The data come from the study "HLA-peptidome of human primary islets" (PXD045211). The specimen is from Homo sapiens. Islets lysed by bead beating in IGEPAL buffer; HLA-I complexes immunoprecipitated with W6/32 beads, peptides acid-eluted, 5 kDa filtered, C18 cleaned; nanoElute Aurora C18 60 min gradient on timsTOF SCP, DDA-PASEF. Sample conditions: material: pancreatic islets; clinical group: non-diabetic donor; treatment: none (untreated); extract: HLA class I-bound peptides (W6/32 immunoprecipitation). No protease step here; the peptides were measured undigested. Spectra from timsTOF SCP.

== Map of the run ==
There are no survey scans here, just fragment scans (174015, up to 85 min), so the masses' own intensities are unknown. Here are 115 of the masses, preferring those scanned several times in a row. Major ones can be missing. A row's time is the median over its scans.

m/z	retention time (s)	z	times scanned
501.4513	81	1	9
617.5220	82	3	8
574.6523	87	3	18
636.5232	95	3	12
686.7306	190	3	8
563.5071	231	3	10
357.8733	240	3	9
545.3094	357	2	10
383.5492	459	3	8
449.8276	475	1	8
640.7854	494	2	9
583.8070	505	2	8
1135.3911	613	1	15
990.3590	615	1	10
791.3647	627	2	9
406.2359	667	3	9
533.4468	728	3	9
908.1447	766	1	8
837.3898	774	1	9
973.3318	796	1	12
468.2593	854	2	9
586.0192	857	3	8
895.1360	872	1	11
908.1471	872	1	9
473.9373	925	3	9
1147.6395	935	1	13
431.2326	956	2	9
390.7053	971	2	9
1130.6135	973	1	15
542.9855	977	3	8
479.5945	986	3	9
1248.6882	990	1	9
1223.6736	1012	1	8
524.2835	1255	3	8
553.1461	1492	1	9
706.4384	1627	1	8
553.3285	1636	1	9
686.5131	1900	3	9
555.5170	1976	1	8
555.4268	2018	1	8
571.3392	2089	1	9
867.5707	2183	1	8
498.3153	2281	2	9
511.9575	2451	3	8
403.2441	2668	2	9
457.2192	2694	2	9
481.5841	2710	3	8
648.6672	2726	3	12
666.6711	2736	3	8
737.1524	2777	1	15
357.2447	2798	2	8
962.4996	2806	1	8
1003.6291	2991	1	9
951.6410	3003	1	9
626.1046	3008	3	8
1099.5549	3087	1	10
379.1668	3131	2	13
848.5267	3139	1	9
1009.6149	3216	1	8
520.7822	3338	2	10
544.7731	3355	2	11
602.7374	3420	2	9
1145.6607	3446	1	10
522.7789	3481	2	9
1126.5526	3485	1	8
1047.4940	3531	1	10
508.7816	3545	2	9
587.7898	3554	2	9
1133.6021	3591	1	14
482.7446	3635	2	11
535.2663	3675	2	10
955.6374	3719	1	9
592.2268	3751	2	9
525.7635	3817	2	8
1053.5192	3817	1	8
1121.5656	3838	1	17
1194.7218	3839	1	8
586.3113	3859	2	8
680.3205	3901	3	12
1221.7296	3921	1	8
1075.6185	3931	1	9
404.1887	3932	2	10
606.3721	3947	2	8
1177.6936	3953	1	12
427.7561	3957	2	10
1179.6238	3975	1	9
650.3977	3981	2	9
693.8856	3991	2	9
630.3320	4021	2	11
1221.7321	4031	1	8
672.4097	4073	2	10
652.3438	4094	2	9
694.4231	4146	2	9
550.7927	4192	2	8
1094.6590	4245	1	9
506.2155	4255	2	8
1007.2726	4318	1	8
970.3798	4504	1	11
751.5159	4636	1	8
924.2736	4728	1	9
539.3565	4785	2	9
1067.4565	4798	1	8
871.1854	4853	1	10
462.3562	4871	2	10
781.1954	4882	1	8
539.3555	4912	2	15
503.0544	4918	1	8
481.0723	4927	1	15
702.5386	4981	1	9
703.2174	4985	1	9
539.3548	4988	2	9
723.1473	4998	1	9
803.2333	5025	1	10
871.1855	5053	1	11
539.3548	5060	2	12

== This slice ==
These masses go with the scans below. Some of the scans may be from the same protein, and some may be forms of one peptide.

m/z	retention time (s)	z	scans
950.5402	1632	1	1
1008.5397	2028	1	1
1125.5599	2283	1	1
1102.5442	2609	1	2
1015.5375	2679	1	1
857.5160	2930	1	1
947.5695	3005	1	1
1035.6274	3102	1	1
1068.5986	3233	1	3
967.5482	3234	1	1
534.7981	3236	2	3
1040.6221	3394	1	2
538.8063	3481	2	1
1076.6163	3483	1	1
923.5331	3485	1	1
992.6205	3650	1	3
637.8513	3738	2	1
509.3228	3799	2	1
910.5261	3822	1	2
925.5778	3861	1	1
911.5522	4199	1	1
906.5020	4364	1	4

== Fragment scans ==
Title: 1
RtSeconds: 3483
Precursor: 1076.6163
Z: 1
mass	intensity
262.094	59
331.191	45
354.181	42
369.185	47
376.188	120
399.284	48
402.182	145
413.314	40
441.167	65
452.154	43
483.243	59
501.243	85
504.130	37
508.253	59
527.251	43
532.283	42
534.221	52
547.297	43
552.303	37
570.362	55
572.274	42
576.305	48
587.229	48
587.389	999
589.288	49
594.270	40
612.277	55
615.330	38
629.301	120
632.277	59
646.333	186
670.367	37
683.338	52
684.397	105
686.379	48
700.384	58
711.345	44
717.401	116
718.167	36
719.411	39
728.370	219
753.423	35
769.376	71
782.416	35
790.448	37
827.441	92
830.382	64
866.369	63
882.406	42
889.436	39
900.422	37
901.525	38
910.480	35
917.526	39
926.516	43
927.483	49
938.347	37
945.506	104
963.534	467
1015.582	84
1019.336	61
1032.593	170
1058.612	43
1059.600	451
Annotated peaks: 587.39 is y5; 646.33 is b5; 945.51 is b8 +VVT; 570.36 is y5-NH3; 684.40 is y6-H2O; 629.30 is b5-NH3; 728.37 is b6-NH3; 827.44 is b7-NH3; 927.48 is b8-H2O; 917.53 is a8; 1058.61 is precursor-H2O; 1059.60 is precursor-NH3; 376.19 is LFD internal; 532.28 is LFDR internal
Plausible peptides: {"NLFDRVVTL": 0.90}
Protein: E3 ubiquitin-protein ligase RNF123 (RNF123, Q5XPI4)

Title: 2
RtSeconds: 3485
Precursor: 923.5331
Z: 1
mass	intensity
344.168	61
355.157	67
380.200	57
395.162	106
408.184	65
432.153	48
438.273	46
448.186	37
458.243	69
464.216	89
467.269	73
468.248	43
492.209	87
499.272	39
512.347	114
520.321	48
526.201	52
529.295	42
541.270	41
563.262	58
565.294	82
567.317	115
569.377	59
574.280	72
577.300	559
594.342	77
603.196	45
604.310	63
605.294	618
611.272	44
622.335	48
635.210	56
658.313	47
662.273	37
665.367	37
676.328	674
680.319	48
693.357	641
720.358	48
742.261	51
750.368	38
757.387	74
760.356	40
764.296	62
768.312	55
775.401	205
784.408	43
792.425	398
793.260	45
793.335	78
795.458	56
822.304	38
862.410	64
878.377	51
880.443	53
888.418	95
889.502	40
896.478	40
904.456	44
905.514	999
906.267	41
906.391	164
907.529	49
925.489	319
Annotated peaks: 512.35 is y5; 569.38 is y6 +G; 795.46 is y8 +PE; 355.16 is b3 +QPE; 622.34 is b6 +GPL; 693.36 is b7 +A; 792.43 is b8 +V; 395.16 is b4-NH3; 492.21 is b5-NH3; 604.31 is b6-H2O; 605.29 is b6-NH3; 676.33 is b7-NH3; 775.40 is b8-NH3; 665.37 is a7; 905.51 is precursor-H2O; 565.29 is PEGPLA internal
Plausible peptides: {"QPEGPLAVL": 0.99}
Protein: Folylpolyglutamate synthase, mitochondrial (FPGS, Q05932)

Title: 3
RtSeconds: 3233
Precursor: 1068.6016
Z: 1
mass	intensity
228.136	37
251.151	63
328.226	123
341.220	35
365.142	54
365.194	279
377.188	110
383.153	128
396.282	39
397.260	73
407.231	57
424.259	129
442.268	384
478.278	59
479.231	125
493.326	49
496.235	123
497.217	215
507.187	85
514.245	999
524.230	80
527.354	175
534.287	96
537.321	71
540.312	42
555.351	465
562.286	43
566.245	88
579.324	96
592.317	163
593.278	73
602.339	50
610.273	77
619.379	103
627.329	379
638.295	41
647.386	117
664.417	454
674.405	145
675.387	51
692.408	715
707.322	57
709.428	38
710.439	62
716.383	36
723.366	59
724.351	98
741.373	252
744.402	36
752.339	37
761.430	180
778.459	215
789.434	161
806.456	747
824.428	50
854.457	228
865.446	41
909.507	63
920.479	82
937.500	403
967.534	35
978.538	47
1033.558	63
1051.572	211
Annotated peaks: 377.19 is y3 +NMI; 514.25 is y4 +H; 627.33 is y5 +L; 741.37 is y6 +N; 854.46 is y7 +L; 967.53 is y8 +L; 328.23 is b3 +TLL; 442.27 is b4 +N; 555.35 is b5 +L; 692.41 is b6 +H; 806.46 is b7 +N; 937.50 is b8 +M; 496.24 is y4-H2O; 497.22 is y4-NH3; 724.35 is y6-NH3; 424.26 is b4-H2O; 674.41 is b6-H2O; 675.39 is b6-NH3; 789.43 is b7-NH3; 920.48 is b8-NH3; 527.35 is a5; 664.42 is a6; 778.46 is a7; 909.51 is a8; 1051.57 is precursor-NH3; 228.14 is LN internal; 251.15 is LH internal; 341.22 is LLN internal; 365.19 is NLH internal; 383.15 is HNM internal; 478.28 is LNLH internal; 479.23 is NLHN internal
Plausible peptides: {"TLLNLHNMI": 0.99}
Protein: Amino acid transporter heavy chain SLC3A1 (SLC3A1, Q07837)

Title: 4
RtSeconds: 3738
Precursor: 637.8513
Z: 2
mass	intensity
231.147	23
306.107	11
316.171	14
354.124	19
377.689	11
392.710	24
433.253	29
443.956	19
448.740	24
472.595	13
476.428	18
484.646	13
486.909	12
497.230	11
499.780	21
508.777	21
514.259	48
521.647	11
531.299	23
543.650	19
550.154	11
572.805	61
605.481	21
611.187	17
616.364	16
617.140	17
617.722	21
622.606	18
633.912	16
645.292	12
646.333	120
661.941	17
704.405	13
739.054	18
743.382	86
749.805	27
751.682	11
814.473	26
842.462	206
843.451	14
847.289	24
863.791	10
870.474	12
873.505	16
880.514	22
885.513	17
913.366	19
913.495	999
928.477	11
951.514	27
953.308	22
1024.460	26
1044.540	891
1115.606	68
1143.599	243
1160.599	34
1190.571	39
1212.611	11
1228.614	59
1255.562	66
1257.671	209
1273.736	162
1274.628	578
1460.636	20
Annotated peaks: 433.25 is y4; 531.30 is b4; 646.33 is b5 +D; 743.38 is b6 +P; 842.46 is b7 +V; 913.50 is b8 +A; 1044.54 is b9 +M; 1143.60 is b10 +V; 448.74 is b8-NH3^2; 514.26 is b9-NH3^2; 1115.61 is a10; 843.45 is b7 13C
Plausible peptides: {"RLFNDPVAMVL": 0.95}
Protein: Dol-P-Man:Man(5)GlcNAc(2)-PP-Dol alpha-1,3-mannosyltransferase (ALG3, Q92685)

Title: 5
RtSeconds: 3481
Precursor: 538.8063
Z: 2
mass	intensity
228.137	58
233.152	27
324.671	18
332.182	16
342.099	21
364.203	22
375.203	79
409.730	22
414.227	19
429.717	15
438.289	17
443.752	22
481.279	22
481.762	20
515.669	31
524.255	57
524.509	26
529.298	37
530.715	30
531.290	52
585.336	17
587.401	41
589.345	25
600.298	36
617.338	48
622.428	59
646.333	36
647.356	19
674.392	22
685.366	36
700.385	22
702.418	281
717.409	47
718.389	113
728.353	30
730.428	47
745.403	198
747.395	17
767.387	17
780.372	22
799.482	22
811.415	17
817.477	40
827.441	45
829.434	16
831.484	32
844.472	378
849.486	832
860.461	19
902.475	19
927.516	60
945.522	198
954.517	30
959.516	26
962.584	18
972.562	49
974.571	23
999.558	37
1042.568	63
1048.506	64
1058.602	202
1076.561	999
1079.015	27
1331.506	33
Annotated peaks: 233.15 is y2 +TL; 702.42 is y6; 849.49 is y7 +F; 962.58 is y8 +L; 228.14 is b2 +NL; 375.20 is b3 +F; 646.33 is b5 +DR; 745.40 is b6 +V; 844.47 is b7 +V; 945.52 is b8 +T; 831.48 is y7-H2O; 364.20 is b6-H2O^2; 827.44 is b7-NH3; 414.23 is b7-NH3^2; 927.52 is b8-H2O; 717.41 is a6
Plausible peptides: {"NLFDRVVTL": 0.99}
Protein: E3 ubiquitin-protein ligase RNF123 (RNF123, Q5XPI4)

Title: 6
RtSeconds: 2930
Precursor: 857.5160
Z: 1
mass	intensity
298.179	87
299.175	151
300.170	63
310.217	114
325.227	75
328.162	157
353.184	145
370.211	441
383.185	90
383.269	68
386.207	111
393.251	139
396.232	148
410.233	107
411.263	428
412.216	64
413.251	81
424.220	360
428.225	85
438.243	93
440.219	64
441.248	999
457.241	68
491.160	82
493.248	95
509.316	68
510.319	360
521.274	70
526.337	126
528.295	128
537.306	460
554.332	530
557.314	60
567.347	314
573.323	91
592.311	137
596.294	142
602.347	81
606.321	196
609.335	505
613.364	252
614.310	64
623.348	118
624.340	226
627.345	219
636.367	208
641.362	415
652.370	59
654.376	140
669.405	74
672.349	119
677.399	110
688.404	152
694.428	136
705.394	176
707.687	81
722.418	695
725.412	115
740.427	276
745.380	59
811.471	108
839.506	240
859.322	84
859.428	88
Annotated peaks: 602.35 is y6; 370.21 is b4; 441.25 is b5 +A; 554.33 is b6 +I; 641.36 is b7 +S; 740.43 is b8 +V; 353.18 is b4-NH3; 424.22 is b5-NH3; 537.31 is b6-NH3; 623.35 is b7-H2O; 624.34 is b7-NH3; 722.42 is b8-H2O; 413.25 is a5; 526.34 is a6; 613.36 is a7; 839.51 is precursor-H2O; 299.18 is IAN internal; 386.21 is NAIS internal
Plausible peptides: {"AIANAISVV": 0.99}
Protein: E3 ubiquitin-protein ligase UBR5 (UBR5, O95071)

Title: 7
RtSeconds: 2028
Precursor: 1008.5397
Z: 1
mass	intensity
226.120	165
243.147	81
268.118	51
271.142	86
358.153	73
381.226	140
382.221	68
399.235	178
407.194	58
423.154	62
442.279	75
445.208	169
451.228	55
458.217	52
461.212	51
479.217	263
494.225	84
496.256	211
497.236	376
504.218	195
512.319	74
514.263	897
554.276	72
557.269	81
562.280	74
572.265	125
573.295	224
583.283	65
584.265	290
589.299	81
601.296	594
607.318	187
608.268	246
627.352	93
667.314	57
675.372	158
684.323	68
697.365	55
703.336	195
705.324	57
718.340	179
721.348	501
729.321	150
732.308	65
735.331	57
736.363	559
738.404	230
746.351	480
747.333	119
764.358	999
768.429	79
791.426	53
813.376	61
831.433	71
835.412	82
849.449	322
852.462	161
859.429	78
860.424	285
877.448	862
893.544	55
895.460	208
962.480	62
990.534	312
Annotated peaks: 738.40 is y6; 271.14 is b3 +GVN; 399.24 is b4 +K; 514.26 is b5 +D; 601.30 is b6 +S; 764.36 is b7 +Y; 877.45 is b8 +L; 835.41 is y7-NH3; 381.23 is b4-H2O; 496.26 is b5-H2O; 497.24 is b5-NH3; 583.28 is b6-H2O; 584.27 is b6-NH3; 746.35 is b7-H2O; 747.33 is b7-NH3; 859.43 is b8-H2O; 860.42 is b8-NH3; 243.15 is a3; 573.30 is a6; 736.36 is a7; 849.45 is a8; 990.53 is precursor-H2O; 445.21 is NKDS internal; 479.22 is DSYL internal; 494.23 is KDSY internal
Plausible peptides: {"GVNKDSYLI": 0.98}
Protein: 26S proteasome regulatory subunit 6A (PSMC3, P17980)

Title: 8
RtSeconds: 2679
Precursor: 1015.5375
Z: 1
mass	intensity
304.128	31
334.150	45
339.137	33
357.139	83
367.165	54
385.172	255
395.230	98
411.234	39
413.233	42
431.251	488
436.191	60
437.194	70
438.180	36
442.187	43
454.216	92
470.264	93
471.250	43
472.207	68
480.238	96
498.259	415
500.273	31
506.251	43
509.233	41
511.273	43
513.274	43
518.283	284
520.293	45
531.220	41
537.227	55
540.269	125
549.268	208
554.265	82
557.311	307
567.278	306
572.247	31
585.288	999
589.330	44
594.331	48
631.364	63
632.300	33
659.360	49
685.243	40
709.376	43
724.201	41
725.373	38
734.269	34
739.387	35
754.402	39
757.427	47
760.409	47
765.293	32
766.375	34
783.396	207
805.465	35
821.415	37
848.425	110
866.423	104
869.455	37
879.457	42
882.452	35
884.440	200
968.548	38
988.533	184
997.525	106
Annotated peaks: 431.25 is y4; 518.28 is y5 +S; 631.36 is y6 +L; 760.41 is y7 +E; 385.17 is b4; 498.26 is b5 +L; 585.29 is b6 +S; 783.40 is b8 +PT; 884.44 is b9 +T; 500.27 is y5-H2O; 567.28 is b6-H2O; 866.42 is b9-H2O; 470.26 is a5; 997.53 is precursor-H2O
Plausible peptides: {"SPAELSPTTL": 0.99}
Protein: Mothers against decapentaplegic homolog 2 (SMAD2, Q15796)

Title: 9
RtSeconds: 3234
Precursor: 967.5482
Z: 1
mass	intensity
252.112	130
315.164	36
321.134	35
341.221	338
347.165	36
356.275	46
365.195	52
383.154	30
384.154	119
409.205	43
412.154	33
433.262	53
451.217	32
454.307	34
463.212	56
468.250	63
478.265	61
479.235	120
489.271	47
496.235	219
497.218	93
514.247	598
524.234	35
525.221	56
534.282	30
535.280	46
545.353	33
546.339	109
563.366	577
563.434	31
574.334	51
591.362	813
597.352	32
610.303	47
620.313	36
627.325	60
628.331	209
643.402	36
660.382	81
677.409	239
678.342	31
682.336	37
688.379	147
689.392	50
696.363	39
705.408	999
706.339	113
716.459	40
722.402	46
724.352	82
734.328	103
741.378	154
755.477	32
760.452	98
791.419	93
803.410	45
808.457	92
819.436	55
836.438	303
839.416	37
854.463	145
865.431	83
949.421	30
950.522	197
Compared with scan 3, this peptide measures about 101.05 Da lighter. Recurring here: that scan's y4, y5, y6 and y7. Shifted by that mass: scan 3's b4 to 341.22 (b3 here), b5 to 454.31 (b4 here), b6 to 591.36 (b5 here), b7 to 705.41 (b6 here), b8 to 836.44 (b7 here).
Annotated peaks: 514.25 is y4; 627.33 is y5 +L; 741.38 is y6 +N; 854.46 is y7 +L; 341.22 is b3 +LLN; 454.31 is b4 +L; 591.36 is b5 +H; 705.41 is b6 +N; 836.44 is b7 +M; 496.24 is y4-H2O; 497.22 is y4-NH3; 610.30 is y5-NH3; 724.35 is y6-NH3; 574.33 is b5-NH3; 688.38 is b6-NH3; 819.44 is b7-NH3; 563.37 is a5; 677.41 is a6; 808.46 is a7; 950.52 is precursor-NH3; 252.11 is HN internal; 365.20 is NLH internal; 383.15 is HNM internal; 479.24 is NLHN internal; 689.39 is b6-NH3 13C
Plausible peptides: {"LLNLHNMI": 0.99}
Protein: Amino acid transporter heavy chain SLC3A1 (SLC3A1, Q07837)

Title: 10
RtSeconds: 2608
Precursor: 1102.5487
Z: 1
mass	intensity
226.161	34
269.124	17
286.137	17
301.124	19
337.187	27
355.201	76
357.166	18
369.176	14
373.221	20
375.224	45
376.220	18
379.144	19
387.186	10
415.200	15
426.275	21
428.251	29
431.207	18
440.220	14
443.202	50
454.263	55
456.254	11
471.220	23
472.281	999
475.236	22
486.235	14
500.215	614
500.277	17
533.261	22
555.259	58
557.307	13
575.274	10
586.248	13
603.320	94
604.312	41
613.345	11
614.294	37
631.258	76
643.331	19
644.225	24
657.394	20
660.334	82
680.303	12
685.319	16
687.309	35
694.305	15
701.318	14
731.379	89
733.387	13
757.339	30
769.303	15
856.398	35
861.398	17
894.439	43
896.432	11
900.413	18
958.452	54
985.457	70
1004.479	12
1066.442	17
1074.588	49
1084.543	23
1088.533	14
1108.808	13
Annotated peaks: 375.22 is y3 +KEV; 472.28 is y4 +P; 603.32 is y5 +M; 660.33 is y6 +G; 731.38 is y7 +A; 894.44 is y8 +Y; 443.20 is b4; 500.22 is b5 +G; 631.26 is b6 +M; 856.40 is b8 +PK; 985.46 is b9 +E; 454.26 is y4-H2O; 643.33 is y6-NH3; 415.20 is a4; 1084.54 is precursor-H2O; 337.19 is PKE-H2O internal; 355.20 is PKE internal; 357.17 is AGMP internal; 486.24 is MPKE internal
Plausible peptides: {"[-17.0265]-QPYAGMPKEV": 0.90}
Protein: Amino acid transporter heavy chain SLC3A1 (SLC3A1, Q07837)

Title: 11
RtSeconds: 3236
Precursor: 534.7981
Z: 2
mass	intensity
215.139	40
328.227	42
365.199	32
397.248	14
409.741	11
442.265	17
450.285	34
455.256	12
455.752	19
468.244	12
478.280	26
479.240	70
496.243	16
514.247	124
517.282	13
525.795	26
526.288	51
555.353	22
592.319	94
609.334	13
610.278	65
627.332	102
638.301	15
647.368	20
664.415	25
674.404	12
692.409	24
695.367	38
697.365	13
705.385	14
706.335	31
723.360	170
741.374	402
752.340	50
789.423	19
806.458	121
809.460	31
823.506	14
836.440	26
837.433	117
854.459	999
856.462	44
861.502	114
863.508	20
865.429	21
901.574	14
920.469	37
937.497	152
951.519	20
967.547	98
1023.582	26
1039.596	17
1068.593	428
The same neutral mass as scan 3, at another charge and at about the same time. The peaks in common include scan 3's b6, b7, b8, y4, y5, y6, y7 and y8.
Annotated peaks: 514.25 is y4; 627.33 is y5 +L; 741.37 is y6 +N; 854.46 is y7 +L; 967.55 is y8 +L; 215.14 is b2 +TL; 328.23 is b3 +L; 442.27 is b4 +N; 555.35 is b5 +L; 692.41 is b6 +H; 806.46 is b7 +N; 937.50 is b8 +M; 496.24 is y4-H2O; 837.43 is y7-NH3; 674.40 is b6-H2O; 789.42 is b7-NH3; 920.47 is b8-NH3; 664.42 is a6; 525.80 is precursor-H2O^2; 526.29 is precursor-NH3^2; 1068.59 is precursor; 365.20 is NLH internal; 478.28 is LNLH internal; 479.24 is NLHN internal
Plausible peptides: {"TLLNLHNMI": 0.99}
Protein: Amino acid transporter heavy chain SLC3A1 (SLC3A1, Q07837)

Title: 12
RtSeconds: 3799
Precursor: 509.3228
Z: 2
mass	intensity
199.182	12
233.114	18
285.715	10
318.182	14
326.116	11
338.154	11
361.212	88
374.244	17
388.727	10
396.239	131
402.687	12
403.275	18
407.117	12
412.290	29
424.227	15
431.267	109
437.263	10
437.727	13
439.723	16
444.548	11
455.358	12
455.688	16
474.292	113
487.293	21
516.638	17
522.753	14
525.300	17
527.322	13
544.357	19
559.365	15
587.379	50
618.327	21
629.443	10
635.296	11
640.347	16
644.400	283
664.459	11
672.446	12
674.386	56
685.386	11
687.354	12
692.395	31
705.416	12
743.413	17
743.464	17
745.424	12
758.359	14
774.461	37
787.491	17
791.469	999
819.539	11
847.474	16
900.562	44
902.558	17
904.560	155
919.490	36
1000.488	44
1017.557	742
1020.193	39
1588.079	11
Annotated peaks: 233.11 is y2 +DV; 361.21 is y3 +K; 474.29 is y4 +I; 587.38 is y5 +L; 644.40 is y6 +G; 791.47 is y7 +F; 396.24 is y7^2; 904.56 is y8 +L; 374.24 is b3 +ILF; 431.27 is b4 +G; 544.36 is b5 +L; 900.56 is b8 +IKD; 199.18 is a2; 403.28 is a4; 318.18 is LFG internal; 412.29 is GLIK internal
Plausible peptides: {"ILFGLIKDV": 0.99}
Protein: Pre-mRNA-splicing factor ATP-dependent RNA helicase DHX16 (DHX16, O60231)

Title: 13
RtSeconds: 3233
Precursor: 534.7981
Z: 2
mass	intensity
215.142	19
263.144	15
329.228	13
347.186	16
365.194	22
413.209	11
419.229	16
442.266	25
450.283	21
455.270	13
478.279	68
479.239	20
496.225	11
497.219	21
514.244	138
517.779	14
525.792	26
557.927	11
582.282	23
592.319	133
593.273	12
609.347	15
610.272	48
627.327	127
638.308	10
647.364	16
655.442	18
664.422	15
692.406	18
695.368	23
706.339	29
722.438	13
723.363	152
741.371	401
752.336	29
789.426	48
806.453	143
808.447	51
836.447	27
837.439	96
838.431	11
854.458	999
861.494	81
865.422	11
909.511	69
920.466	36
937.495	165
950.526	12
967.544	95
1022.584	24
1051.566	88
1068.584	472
The same precursor as scan 11 and at about the same time. Recurring here: scan 11's b6, b7, b8, y4, y5, y6, y7 and y8.
Annotated peaks: 263.14 is y2 +MI; 514.24 is y4 +HN; 627.33 is y5 +L; 741.37 is y6 +N; 854.46 is y7 +L; 967.54 is y8 +L; 215.14 is b2 +TL; 442.27 is b4 +LN; 692.41 is b6 +LH; 806.45 is b7 +N; 937.50 is b8 +M; 497.22 is y4-NH3; 837.44 is y7-NH3; 950.53 is y8-NH3; 789.43 is b7-NH3; 920.47 is b8-NH3; 664.42 is a6; 909.51 is a8; 525.79 is precursor-H2O^2; 1068.58 is precursor; 365.19 is NLH internal; 478.28 is LNLH internal; 479.24 is NLHN internal; 838.43 is y7-NH3 13C
Plausible peptides: {"TLLNLHNMI": 0.99}
Protein: Amino acid transporter heavy chain SLC3A1 (SLC3A1, Q07837)

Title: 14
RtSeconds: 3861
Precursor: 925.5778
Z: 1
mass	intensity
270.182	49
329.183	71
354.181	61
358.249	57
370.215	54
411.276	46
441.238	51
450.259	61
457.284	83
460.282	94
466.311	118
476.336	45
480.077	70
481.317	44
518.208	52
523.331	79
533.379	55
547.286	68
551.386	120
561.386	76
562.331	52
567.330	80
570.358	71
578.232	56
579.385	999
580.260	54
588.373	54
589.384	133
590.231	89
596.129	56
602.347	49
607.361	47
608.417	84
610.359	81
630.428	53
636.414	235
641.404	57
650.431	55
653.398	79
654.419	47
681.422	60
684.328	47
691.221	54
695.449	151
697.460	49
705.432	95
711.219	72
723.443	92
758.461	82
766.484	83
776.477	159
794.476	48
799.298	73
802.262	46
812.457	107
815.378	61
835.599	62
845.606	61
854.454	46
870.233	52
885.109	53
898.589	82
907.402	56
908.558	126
Annotated peaks: 460.28 is y5; 588.37 is y6 +K; 466.31 is b4; 579.39 is b5 +I; 636.41 is b6 +G; 723.44 is b7 +S; 794.48 is b8 +A; 329.18 is y4-H2O; 570.36 is y6-H2O; 561.39 is b5-H2O; 705.43 is b7-H2O; 776.48 is b8-H2O; 551.39 is a5; 608.42 is a6; 695.45 is a7; 766.48 is a8; 908.56 is precursor-NH3
Plausible peptides: {"[-17.0265]-QLLKIGSAI": 0.99}
Protein: Protein cereblon (CRBN, Q96SW2)

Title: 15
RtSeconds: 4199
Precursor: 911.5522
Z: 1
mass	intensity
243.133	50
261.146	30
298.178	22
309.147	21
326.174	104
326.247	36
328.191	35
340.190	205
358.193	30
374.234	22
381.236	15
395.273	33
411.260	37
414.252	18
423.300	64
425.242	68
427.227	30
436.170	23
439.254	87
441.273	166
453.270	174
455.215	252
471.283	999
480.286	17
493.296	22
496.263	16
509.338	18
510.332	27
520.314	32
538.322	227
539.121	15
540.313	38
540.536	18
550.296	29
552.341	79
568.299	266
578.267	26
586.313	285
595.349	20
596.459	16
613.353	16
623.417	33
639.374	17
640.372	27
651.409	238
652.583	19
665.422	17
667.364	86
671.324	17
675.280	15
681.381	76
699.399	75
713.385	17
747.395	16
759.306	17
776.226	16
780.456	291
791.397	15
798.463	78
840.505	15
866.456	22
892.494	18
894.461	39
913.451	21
Annotated peaks: 261.15 is y2 +EL; 374.23 is y3 +L; 471.28 is y4 +P; 586.31 is y5 +D; 699.40 is y6 +I; 798.46 is y7 +V; 326.25 is b3 +IVI; 441.27 is b4 +D; 538.32 is b5 +P; 651.41 is b6 +L; 780.46 is b7 +E; 243.13 is y2-H2O; 453.27 is y4-H2O; 568.30 is y5-H2O; 681.38 is y6-H2O; 520.31 is b5-H2O; 510.33 is a5; 623.42 is a6; 326.17 is IDP internal; 328.19 is VID internal; 340.19 is PLE internal; 425.24 is VIDP internal; 439.25 is IDPL internal; 455.22 is DPLE internal
Plausible peptides: {"IVIDPLEL": 0.99}
Protein: E3 ubiquitin-protein ligase RNF123 (RNF123, Q5XPI4)

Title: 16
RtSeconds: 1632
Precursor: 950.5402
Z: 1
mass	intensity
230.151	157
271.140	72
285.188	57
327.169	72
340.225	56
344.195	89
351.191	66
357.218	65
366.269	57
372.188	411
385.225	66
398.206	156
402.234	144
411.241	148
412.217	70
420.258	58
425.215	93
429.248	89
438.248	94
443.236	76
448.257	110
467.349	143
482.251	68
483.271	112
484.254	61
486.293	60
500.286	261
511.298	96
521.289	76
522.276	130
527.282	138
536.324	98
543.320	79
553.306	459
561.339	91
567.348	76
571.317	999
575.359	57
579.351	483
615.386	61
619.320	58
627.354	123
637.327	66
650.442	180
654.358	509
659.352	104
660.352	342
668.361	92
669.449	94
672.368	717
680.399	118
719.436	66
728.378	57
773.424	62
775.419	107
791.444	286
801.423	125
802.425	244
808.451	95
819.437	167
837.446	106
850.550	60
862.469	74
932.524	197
Annotated peaks: 579.35 is y5; 680.40 is y6 +T; 808.45 is y7 +Q; 271.14 is b3 +AAQ; 372.19 is b4 +T; 500.29 is b5 +K; 571.32 is b6 +A; 672.37 is b7 +T; 819.44 is b8 +F; 561.34 is y5-H2O; 862.47 is y8-NH3; 553.31 is b6-H2O; 654.36 is b7-H2O; 801.42 is b8-H2O; 344.20 is a4; 543.32 is a6; 791.44 is a8; 932.52 is precursor-H2O; 230.15 is TK internal; 402.23 is TKAT internal; 429.25 is AQTK internal; 448.26 is KATF internal
Plausible peptides: {"AAQTKATFL": 0.99}
Protein: 26S proteasome regulatory subunit 6A (PSMC3, P17980)

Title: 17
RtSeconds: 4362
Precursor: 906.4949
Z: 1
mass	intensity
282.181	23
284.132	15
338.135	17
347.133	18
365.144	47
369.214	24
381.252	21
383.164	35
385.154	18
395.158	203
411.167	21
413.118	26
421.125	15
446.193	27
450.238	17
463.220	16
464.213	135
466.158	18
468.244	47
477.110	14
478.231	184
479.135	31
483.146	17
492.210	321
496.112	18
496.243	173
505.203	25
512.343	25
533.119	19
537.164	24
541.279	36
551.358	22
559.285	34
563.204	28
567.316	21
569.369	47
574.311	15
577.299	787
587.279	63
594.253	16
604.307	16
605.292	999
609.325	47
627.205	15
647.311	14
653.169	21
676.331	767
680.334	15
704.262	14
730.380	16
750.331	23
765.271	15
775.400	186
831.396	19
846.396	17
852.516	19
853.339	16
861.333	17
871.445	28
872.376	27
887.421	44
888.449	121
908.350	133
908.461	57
Compared with scan 2, this peptide measures about 17.04 Da lighter. Recurring here: scan 2's y5 and y6. Moved by the same mass: that scan's b6 to 605.29, b7 to 676.33, b8 to 775.40.
Annotated peaks: 512.34 is y5; 569.37 is y6 +G; 338.14 is b3 +[-17.0265]-QPE; 395.16 is b4 +G; 492.21 is b5 +P; 605.29 is b6 +L; 676.33 is b7 +A; 775.40 is b8 +V; 587.28 is b6-H2O; 464.21 is a5; 577.30 is a6; 282.18 is PLA internal; 381.25 is PLAV internal
Plausible peptides: {"[-17.0265]-QPEGPLAVL": 0.99}
Protein: Folylpolyglutamate synthase, mitochondrial (FPGS, Q05932)

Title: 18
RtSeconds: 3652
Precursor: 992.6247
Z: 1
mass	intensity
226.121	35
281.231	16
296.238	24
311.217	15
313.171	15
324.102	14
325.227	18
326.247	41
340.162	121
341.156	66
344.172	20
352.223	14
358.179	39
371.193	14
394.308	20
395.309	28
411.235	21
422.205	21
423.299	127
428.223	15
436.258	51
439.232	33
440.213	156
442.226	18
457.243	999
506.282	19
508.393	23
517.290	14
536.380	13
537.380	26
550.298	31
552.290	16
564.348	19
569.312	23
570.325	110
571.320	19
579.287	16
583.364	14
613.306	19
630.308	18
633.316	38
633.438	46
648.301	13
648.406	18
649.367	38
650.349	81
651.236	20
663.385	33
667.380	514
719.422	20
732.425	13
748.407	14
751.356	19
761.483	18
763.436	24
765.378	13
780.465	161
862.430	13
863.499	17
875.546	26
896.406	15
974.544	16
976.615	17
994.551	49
Annotated peaks: 457.24 is y4; 570.33 is y5 +L; 667.38 is y6 +P; 780.47 is y7 +L; 326.25 is b3 +VIL; 423.30 is b4 +P; 536.38 is b5 +L; 633.44 is b6 +P; 761.48 is b7 +Q; 875.55 is b8 +N; 439.23 is y4-H2O; 440.21 is y4-NH3; 650.35 is y6-NH3; 763.44 is y7-NH3; 395.31 is a4; 508.39 is a5; 226.12 is PQ internal; 340.16 is PQN internal; 436.26 is PLPQ internal; 550.30 is PLPQN internal; 571.32 is y5 13C
Plausible peptides: {"VILPLPQNV": 0.99}
Protein: Translation initiation factor eIF2 assembly protein (CDC123, O75794)

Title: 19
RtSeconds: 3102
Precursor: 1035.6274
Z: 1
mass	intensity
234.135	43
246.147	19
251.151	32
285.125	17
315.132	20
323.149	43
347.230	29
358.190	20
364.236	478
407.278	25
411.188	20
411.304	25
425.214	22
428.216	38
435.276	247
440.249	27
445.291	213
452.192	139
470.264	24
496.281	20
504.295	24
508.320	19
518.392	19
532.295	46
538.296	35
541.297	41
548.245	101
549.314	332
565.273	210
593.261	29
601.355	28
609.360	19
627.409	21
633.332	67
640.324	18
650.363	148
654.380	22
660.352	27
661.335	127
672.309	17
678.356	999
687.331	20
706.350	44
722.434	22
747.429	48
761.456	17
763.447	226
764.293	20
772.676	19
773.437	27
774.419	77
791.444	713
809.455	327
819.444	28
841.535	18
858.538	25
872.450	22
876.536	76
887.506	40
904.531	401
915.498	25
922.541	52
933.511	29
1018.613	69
Annotated peaks: 601.36 is y5; 809.46 is y7 +HA; 922.54 is y8 +L; 364.24 is b3 +LLH; 435.28 is b4 +A; 549.31 is b5 +N; 678.36 is b6 +E; 791.44 is b7 +L; 904.53 is b8 +L; 654.38 is y6-H2O; 532.30 is b5-NH3; 660.35 is b6-H2O; 661.34 is b6-NH3; 773.44 is b7-H2O; 774.42 is b7-NH3; 887.51 is b8-NH3; 407.28 is a4; 650.36 is a6; 763.45 is a7; 876.54 is a8; 1018.61 is precursor-NH3; 251.15 is LH internal; 315.13 is ANE internal; 323.15 is HAN internal; 428.22 is ANEL internal; 452.19 is HANE internal; 470.26 is NELL internal
Plausible peptides: {"LLHANELLL": 0.99}
Protein: Amino acid transporter heavy chain SLC3A1 (SLC3A1, Q07837)

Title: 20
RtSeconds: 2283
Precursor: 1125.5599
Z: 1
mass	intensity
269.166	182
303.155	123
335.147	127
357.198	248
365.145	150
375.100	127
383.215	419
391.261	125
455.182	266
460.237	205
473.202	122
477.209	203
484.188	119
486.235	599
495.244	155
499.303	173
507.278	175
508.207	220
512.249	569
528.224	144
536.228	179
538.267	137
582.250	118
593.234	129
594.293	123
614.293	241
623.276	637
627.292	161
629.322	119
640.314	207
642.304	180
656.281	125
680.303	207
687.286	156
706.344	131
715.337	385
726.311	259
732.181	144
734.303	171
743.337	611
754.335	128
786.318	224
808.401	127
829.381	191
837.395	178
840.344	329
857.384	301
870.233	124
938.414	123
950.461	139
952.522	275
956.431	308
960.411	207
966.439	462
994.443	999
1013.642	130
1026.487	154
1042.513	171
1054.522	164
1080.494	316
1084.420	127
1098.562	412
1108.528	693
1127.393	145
Annotated peaks: 269.17 is y2 +HL; 383.22 is y3 +N; 512.25 is y4 +E; 640.31 is y5 +Q; 357.20 is b3 +GLW; 486.24 is b4 +E; 614.29 is b5 +Q; 743.34 is b6 +E; 857.38 is b7 +N; 994.44 is b8 +H; 623.28 is y5-NH3; 938.41 is y7-NH3; 726.31 is b6-NH3; 840.34 is b7-NH3; 715.34 is a6; 829.38 is a7; 966.44 is a8; 1108.53 is precursor-NH3
Plausible peptides: {"GLWEQENHL": 0.90}
Protein: KATNB1-like protein 1 (KATNBL1, Q9H079)

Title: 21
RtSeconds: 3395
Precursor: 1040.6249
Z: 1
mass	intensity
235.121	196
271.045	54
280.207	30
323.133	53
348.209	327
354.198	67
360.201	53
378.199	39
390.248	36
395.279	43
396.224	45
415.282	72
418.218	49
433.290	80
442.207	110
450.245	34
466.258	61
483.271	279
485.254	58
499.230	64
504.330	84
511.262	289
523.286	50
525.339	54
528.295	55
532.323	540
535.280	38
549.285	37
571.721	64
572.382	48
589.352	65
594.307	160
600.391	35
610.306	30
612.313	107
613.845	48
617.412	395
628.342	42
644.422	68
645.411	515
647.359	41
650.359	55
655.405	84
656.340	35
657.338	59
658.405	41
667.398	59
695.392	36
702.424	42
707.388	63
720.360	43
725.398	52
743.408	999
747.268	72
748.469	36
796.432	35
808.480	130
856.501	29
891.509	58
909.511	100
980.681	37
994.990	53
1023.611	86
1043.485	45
Annotated peaks: 396.22 is y3 +YTL; 743.41 is y6 +PHL; 856.50 is y7 +L; 395.28 is b4; 532.32 is b5 +H; 645.41 is b6 +L; 808.48 is b7 +Y; 909.51 is b8 +T; 378.20 is y3-H2O; 628.34 is y5-H2O; 725.40 is y6-H2O; 891.51 is b8-H2O; 504.33 is a5; 617.41 is a6; 1023.61 is precursor-NH3; 348.21 is LPH internal; 511.26 is PHLY internal; 612.31 is PHLYT internal
Plausible peptides: {"ALLPHLYTL": 0.99}
Protein: Lysosomal alpha-glucosidase (GAA, P10253)

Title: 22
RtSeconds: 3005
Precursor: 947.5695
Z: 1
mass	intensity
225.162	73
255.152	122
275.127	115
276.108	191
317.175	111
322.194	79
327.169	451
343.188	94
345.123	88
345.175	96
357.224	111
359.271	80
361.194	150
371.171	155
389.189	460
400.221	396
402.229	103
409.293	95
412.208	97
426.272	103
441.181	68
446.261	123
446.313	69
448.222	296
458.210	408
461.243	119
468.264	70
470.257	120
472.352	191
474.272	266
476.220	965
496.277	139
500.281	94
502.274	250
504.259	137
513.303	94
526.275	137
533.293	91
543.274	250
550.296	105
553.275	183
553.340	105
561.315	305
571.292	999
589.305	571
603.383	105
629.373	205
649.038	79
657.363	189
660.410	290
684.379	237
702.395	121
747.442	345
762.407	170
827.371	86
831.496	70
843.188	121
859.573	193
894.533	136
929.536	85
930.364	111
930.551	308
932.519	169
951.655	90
Annotated peaks: 359.27 is y3 +LKV; 472.35 is y4 +L; 603.38 is y5 +M; 660.41 is y6 +G; 747.44 is y7 +S; 345.18 is b4; 476.22 is b5 +M; 589.31 is b6 +L; 702.40 is b7 +L; 327.17 is b4-H2O; 458.21 is b5-H2O; 571.29 is b6-H2O; 684.38 is b7-H2O; 448.22 is a5; 561.32 is a6; 929.54 is precursor-H2O; 930.55 is precursor-NH3; 276.11 is SGM internal; 389.19 is ISGM internal
Plausible peptides: {"SISGMLLKV": 0.99}
Protein: Antigen peptide transporter 1 (TAP1, Q03518)

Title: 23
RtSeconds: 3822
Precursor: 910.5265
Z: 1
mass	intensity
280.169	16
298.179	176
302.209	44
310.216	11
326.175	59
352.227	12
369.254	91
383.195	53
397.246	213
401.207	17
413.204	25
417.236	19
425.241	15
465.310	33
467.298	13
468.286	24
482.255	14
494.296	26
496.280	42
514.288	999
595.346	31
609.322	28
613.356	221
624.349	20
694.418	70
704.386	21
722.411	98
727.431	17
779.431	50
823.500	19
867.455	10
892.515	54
Annotated peaks: 302.21 is y3 +LGL; 417.24 is y4 +D; 514.29 is y5 +P; 613.36 is y6 +V; 823.50 is y8 +PI; 298.18 is b3 +SPI; 397.25 is b4 +V; 494.30 is b5 +P; 609.32 is b6 +D; 722.41 is b7 +L; 779.43 is b8 +G; 496.28 is y5-H2O; 595.35 is y6-H2O; 369.25 is a4; 694.42 is a7; 892.52 is precursor-H2O; 310.22 is PIV internal; 326.18 is PDL internal; 383.20 is PDLG internal; 425.24 is IVPD internal
Plausible peptides: {"SPIVPDLGL": 0.99}
Protein: E3 ubiquitin-protein ligase RNF123 (RNF123, Q5XPI4)

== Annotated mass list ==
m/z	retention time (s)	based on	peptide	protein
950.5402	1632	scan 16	AAQTKATFL	PSMC3
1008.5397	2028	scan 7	GVNKDSYLI	PSMC3
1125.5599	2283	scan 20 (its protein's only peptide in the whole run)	GLWEQENHL	KATNBL1 (rests on one peptide)
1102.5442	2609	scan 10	[-17.0265]-QPYAGMPKEV	SLC3A1
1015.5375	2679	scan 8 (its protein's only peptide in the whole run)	SPAELSPTTL	SMAD2 (rests on one peptide)
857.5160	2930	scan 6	AIANAISVV	UBR5
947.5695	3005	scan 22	SISGMLLKV	TAP1
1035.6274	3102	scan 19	LLHANELLL	SLC3A1
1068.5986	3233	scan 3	TLLNLHNMI	SLC3A1
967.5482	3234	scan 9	LLNLHNMI	SLC3A1
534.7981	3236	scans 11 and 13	TLLNLHNMI	SLC3A1
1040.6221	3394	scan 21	ALLPHLYTL	GAA
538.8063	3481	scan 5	NLFDRVVTL	RNF123
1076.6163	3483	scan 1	NLFDRVVTL	RNF123
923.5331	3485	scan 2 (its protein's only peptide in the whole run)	QPEGPLAVL	FPGS (rests on one peptide)
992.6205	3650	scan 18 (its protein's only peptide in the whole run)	VILPLPQNV	CDC123 (rests on one peptide)
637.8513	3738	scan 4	RLFNDPVAMVL	ALG3
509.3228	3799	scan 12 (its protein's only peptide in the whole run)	ILFGLIKDV	DHX16 (rests on one peptide)
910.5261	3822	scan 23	SPIVPDLGL	RNF123
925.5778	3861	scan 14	[-17.0265]-QLLKIGSAI	CRBN
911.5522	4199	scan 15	IVIDPLEL	RNF123
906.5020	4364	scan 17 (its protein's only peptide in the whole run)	[-17.0265]-QPEGPLAVL	FPGS (rests on one peptide)

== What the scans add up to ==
- Scans 1, 5, 15 and 23: 3 peptides of E3 ubiquitin-protein ligase RNF123 (RNF123, Q5XPI4). These scans cover residues 392-400, 626-633 and 1127-1135 of its 1314 residues.
- Scans 3, 9, 10, 11, 13 and 19: 4 peptides of Amino acid transporter heavy chain SLC3A1 (SLC3A1, Q07837). These scans cover residues 63-72, 557-565 and 603-611 of its 685 residues.
- Scans 7 and 16: 2 peptides of 26S proteasome regulatory subunit 6A (PSMC3, P17980). These scans cover residues 152-160 and 241-249 of its 439 residues.